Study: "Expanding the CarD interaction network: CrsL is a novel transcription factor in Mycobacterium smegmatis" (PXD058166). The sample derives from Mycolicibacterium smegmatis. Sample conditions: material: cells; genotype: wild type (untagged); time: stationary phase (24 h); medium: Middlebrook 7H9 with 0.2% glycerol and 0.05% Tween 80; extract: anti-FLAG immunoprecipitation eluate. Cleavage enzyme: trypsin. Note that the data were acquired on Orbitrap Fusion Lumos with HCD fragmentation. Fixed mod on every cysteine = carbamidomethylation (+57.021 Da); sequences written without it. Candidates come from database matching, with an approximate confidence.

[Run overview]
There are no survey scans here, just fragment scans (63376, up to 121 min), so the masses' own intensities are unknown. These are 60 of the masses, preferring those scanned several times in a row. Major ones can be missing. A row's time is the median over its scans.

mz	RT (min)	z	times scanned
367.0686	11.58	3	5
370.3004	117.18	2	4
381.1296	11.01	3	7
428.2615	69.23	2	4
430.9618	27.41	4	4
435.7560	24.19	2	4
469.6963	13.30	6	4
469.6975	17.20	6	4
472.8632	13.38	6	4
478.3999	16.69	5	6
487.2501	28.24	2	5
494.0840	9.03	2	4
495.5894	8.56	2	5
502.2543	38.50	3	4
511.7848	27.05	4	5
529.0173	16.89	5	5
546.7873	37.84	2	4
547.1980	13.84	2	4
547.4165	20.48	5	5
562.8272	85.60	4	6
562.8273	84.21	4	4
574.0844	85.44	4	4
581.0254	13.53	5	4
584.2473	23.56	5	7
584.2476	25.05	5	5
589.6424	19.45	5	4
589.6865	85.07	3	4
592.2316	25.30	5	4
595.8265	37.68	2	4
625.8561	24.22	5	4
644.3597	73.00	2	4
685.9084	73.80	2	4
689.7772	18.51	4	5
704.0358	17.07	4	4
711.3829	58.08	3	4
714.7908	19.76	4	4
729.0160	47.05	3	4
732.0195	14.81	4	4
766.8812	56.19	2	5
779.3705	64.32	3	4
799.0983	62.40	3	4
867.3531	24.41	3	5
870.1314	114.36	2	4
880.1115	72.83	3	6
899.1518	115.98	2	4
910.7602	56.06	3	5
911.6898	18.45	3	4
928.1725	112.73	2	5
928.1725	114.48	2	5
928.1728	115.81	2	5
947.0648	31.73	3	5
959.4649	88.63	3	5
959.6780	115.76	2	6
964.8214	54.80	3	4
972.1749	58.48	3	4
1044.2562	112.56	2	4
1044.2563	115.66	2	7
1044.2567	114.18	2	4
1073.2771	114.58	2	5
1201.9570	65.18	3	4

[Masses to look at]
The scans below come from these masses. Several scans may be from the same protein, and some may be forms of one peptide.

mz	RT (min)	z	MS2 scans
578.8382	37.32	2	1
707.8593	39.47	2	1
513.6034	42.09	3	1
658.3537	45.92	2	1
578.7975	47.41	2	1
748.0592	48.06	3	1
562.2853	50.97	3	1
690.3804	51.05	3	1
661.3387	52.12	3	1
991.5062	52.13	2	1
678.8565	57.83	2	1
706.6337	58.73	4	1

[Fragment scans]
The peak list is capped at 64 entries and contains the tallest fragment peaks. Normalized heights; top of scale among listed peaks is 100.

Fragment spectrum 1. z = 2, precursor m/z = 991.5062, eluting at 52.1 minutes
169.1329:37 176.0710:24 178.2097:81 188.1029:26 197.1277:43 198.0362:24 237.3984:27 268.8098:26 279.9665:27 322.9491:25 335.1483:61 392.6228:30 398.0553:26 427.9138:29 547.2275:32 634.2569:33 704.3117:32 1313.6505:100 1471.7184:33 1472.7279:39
Leading candidate: NTPVVSAPLEQVLSPDCR
Reliability: 90%
From: Integral membrane indolylacetylinositol arabinosyltransferase EmbC (embC, I7FMU5)
Ion assignments: 188.1029 a2 | 335.1483 y2 | 547.2275 y4 | 634.2569 y5 | 1313.6505 y11 | 1471.7184 y13 | 1472.7279 y13 13C

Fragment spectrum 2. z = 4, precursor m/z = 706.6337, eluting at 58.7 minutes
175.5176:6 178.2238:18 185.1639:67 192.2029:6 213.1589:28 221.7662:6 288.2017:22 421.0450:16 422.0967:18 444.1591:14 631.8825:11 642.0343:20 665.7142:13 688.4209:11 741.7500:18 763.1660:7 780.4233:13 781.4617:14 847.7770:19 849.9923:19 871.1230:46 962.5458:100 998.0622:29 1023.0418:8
Leading candidate: LVASDDDLAPQHWIALTPPRIPELR
Reliability: 90%
From: Integral membrane indolylacetylinositol arabinosyltransferase EmbC (embC, I7FMU5)
Ion assignments: 185.1639 a2 | 213.1589 b2 | 288.2017 y2 | 631.8825 y11++ | 642.0343 y16+++ | 665.7142 y17+++ | 688.4209 y12++ | 741.7500 y19+++ | 781.4617 y13++ | 849.9923 y14++ | 871.1230 y23+++ | 962.5458 y16++ | 998.0622 y17++

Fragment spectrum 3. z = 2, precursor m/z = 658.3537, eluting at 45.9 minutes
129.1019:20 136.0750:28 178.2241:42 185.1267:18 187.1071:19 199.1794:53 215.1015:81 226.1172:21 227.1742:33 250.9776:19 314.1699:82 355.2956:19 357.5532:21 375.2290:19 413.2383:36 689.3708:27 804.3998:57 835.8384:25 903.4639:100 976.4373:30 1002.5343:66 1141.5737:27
Leading candidate: DVVVVDAAQFPR
Reliability: 99%
From: Menaquinone reductase (menJ, A0QRI8)
Ion assignments: 187.1071 a2 | 215.1015 b2 | 314.1699 b3 | 413.2383 b4 | 689.3708 y6 | 804.3998 y7 | 903.4639 y8 | 1002.5343 y9

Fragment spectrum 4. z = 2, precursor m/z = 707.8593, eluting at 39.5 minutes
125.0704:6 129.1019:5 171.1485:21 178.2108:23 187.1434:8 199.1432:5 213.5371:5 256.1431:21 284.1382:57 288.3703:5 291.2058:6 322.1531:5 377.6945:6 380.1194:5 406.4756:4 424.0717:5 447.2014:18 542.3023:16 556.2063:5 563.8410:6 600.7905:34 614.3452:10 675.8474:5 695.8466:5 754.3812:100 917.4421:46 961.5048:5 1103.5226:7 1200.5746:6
Leading candidate: LTPWYPDAQPAR
Reliability: 90%
From: Integral membrane indolylacetylinositol arabinosyltransferase EmbC (embC, I7FMU5)
Ion assignments: 187.1434 a2 | 256.1431 int PW-CO | 284.1382 int PW | 377.6945 y7++ | 447.2014 int PWY | 542.3023 y5 | 600.7905 y10++ | 754.3812 y7 | 917.4421 y8 | 1103.5226 y9 | 1200.5746 y10

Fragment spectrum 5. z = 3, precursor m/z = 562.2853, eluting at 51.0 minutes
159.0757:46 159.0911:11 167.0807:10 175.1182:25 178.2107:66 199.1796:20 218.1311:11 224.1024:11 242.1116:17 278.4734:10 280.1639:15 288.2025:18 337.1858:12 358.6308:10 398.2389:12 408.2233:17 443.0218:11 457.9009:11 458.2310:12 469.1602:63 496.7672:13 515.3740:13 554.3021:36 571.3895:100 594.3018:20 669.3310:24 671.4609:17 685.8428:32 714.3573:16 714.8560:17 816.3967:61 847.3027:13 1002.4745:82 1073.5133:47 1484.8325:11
Leading candidate: SAVGPSLAWFDEHIR
Reliability: 99%
From: Integral membrane indolylacetylinositol arabinosyltransferase EmbC (embC, I7FMU5)
Ion assignments: 159.0757 b2 | 159.0911 immonium W | 175.1182 y1 | 224.1024 int GPS-H2O | 242.1116 int GPS | 288.2025 y2 | 554.3021 y4 | 669.3310 y5 | 685.8428 y11++ | 714.3573 y12++ | 714.8560 y12++ 13C | 816.3967 y6 | 1002.4745 y7 | 1073.5133 y8

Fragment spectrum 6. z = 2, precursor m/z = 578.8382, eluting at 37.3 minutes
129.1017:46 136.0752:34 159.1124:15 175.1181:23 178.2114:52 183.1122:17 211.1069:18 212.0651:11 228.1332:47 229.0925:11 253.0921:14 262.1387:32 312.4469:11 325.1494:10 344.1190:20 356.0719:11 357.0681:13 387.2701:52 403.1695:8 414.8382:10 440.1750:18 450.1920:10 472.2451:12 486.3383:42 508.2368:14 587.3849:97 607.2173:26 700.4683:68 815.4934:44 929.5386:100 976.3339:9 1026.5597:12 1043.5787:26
Leading candidate: INNDLTVIVR
Reliability: 99%
From: Integral membrane indolylacetylinositol arabinosyltransferase EmbC (embC, I7FMU5)
Ion assignments: 175.1181 y1 | 211.1069 b2-NH3 | 228.1332 b2 | 229.0925 int NN | 325.1494 b3-NH3 | 344.1190 int NND | 387.2701 y3 | 440.1750 b4-NH3 | 486.3383 y4 | 587.3849 y5 | 700.4683 y6 | 815.4934 y7 | 929.5386 y8 | 1026.5597 y9-NH3 | 1043.5787 y9

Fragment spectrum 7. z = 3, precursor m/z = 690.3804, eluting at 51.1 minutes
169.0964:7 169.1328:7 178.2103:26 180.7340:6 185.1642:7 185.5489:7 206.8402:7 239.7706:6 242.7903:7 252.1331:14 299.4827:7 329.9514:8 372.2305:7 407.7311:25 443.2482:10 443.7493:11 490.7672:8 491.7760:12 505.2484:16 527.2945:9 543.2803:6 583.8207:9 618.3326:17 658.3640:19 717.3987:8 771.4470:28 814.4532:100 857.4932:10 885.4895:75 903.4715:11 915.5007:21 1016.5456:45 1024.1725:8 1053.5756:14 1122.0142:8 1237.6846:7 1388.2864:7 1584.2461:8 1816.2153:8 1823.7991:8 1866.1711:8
Leading candidate: ARLPYGLNPATTPVLGSWR
Reliability: 99%
From: Integral membrane indolylacetylinositol arabinosyltransferase EmbC (embC, I7FMU5)
Ion assignments: 169.0964 int PA | 407.7311 y7++ | 443.2482 b8++ | 491.7760 b9++ | 505.2484 y4 | 527.2945 b10++ | 583.8207 y11-H2O++ | 618.3326 y5 | 658.3640 b6 | 717.3987 y6 | 771.4470 b7 | 814.4532 y7 | 857.4932 a8 | 885.4895 b8 | 915.5007 y8 | 1016.5456 y9 | 1053.5756 b10

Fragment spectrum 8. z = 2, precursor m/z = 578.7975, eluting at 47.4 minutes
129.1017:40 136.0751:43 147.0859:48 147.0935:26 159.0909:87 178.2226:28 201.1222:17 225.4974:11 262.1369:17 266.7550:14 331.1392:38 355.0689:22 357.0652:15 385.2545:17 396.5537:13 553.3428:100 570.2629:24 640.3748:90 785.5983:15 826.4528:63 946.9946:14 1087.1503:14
Leading candidate: SGWWSPAPLR
Reliability: 90%
From: Integral membrane indolylacetylinositol arabinosyltransferase EmbC (embC, I7FMU5)
Ion assignments: 159.0909 immonium W | 331.1392 b3 | 385.2545 y3 | 553.3428 y5 | 640.3748 y6 | 826.4528 y7

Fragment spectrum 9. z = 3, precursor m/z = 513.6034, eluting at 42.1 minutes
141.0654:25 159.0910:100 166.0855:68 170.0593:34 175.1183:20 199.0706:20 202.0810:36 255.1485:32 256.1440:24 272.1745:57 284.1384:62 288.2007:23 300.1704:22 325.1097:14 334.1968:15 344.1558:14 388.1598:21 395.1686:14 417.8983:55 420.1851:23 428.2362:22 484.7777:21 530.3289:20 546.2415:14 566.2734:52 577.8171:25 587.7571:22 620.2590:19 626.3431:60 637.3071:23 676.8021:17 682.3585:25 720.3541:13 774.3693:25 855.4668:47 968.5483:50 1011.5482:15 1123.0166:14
Leading candidate: ASEPWITSHLELR
Reliability: 99%
From: Menaquinone reductase (menJ, A0QRI8)
Ion assignments: 141.0654 b2-H2O | 159.0910 immonium W | 175.1183 y1 | 288.2007 y2 | 334.1968 y5++ | 417.8983 y10+++ | 428.2362 y7++ | 484.7777 y8++ | 530.3289 y4 | 577.8171 y9++ | 626.3431 y10++ | 855.4668 y7 | 968.5483 y8

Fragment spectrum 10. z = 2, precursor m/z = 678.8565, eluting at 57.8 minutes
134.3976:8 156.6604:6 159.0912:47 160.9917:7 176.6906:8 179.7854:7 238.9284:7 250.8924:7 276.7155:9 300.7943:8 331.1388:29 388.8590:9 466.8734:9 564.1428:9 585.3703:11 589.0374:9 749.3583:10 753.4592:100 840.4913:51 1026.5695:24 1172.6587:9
Compared with scan 8, this peptide measures about 200.12 Da heavier. The peaks in common include that scan's b3. Moved by the same mass: scan 8's y3 to 585.3703 (y5 here), y5 to 753.4592 (y7 here), y6 to 840.4913 (y8 here), y7 to 1026.5695 (y9 here).
Leading candidate: SGWWSPAPLRLS
Reliability: 90%
From: Integral membrane indolylacetylinositol arabinosyltransferase EmbC (embC, I7FMU5)
Ion assignments: 159.0912 immonium W | 331.1388 b3 | 585.3703 y5 | 753.4592 y7 | 840.4913 y8 | 1026.5695 y9

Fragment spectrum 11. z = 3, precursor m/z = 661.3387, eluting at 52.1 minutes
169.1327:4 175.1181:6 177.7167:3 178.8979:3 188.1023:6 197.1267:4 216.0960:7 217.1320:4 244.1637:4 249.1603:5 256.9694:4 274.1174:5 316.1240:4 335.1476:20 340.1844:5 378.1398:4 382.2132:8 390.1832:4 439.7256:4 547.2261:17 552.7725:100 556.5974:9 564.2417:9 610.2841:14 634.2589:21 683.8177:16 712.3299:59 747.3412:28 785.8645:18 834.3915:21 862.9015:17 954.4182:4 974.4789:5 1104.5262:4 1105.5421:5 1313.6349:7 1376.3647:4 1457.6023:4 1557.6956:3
The same neutral mass as scan 1, at another charge and at about the same time. Recurring here: that scan's y2, y4, y5 and y11.
Leading candidate: NTPVVSAPLEQVLSPDCR
Reliability: 90%
From: Integral membrane indolylacetylinositol arabinosyltransferase EmbC (embC, I7FMU5)
Ion assignments: 175.1181 y1 | 188.1023 a2 | 216.0960 b2 | 274.1174 y4++ | 335.1476 y2 | 340.1844 int PLE | 547.2261 y4 | 634.2589 y5 | 747.3412 y6 | 1313.6349 y11

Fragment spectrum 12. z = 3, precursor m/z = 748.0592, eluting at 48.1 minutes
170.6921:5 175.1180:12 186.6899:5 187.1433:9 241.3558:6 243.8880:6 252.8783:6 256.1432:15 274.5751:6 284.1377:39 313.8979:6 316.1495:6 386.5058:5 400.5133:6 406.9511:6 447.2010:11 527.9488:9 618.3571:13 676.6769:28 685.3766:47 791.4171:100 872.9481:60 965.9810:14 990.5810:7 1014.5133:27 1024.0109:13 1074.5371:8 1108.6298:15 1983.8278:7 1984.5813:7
Leading candidate: LTPWYPDAQPARLDLGTATR
Reliability: 90%
From: Integral membrane indolylacetylinositol arabinosyltransferase EmbC (embC, I7FMU5)
Ion assignments: 175.1180 y1 | 187.1433 a2 | 256.1432 int PW-CO | 284.1377 int PW | 447.2010 int PWY | 618.3571 y6 | 676.6769 y18+++ | 685.3766 y13++ | 791.4171 y15++ | 872.9481 y16++ | 965.9810 y17++ | 1014.5133 y18++

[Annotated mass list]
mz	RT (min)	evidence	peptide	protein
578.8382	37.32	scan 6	INNDLTVIVR	embC
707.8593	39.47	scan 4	LTPWYPDAQPAR	embC
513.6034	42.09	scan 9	ASEPWITSHLELR	menJ
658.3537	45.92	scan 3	DVVVVDAAQFPR	menJ
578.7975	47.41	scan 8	SGWWSPAPLR	embC
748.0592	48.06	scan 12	LTPWYPDAQPARLDLGTATR	embC
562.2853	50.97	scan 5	SAVGPSLAWFDEHIR	embC
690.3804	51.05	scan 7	ARLPYGLNPATTPVLGSWR	embC
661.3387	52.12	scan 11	NTPVVSAPLEQVLSPDCR	embC
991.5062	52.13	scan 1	NTPVVSAPLEQVLSPDCR	embC
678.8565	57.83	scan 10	SGWWSPAPLRLS	embC
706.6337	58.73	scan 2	LVASDDDLAPQHWIALTPPRIPELR	embC

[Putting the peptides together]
- Scans 1, 2, 4, 5, 6, 7, 8, 10, 11 and 12: 9 peptides of Integral membrane indolylacetylinositol arabinosyltransferase EmbC (embC, I7FMU5). These scans cover residues 112-139, 490-504, 819-837, 925-949 and 1043-1074 of its 1074 residues.
- Scans 3 and 9: 2 peptides of Menaquinone reductase (menJ, A0QRI8). These scans cover residues 29-40 and 189-201 of its 409 residues.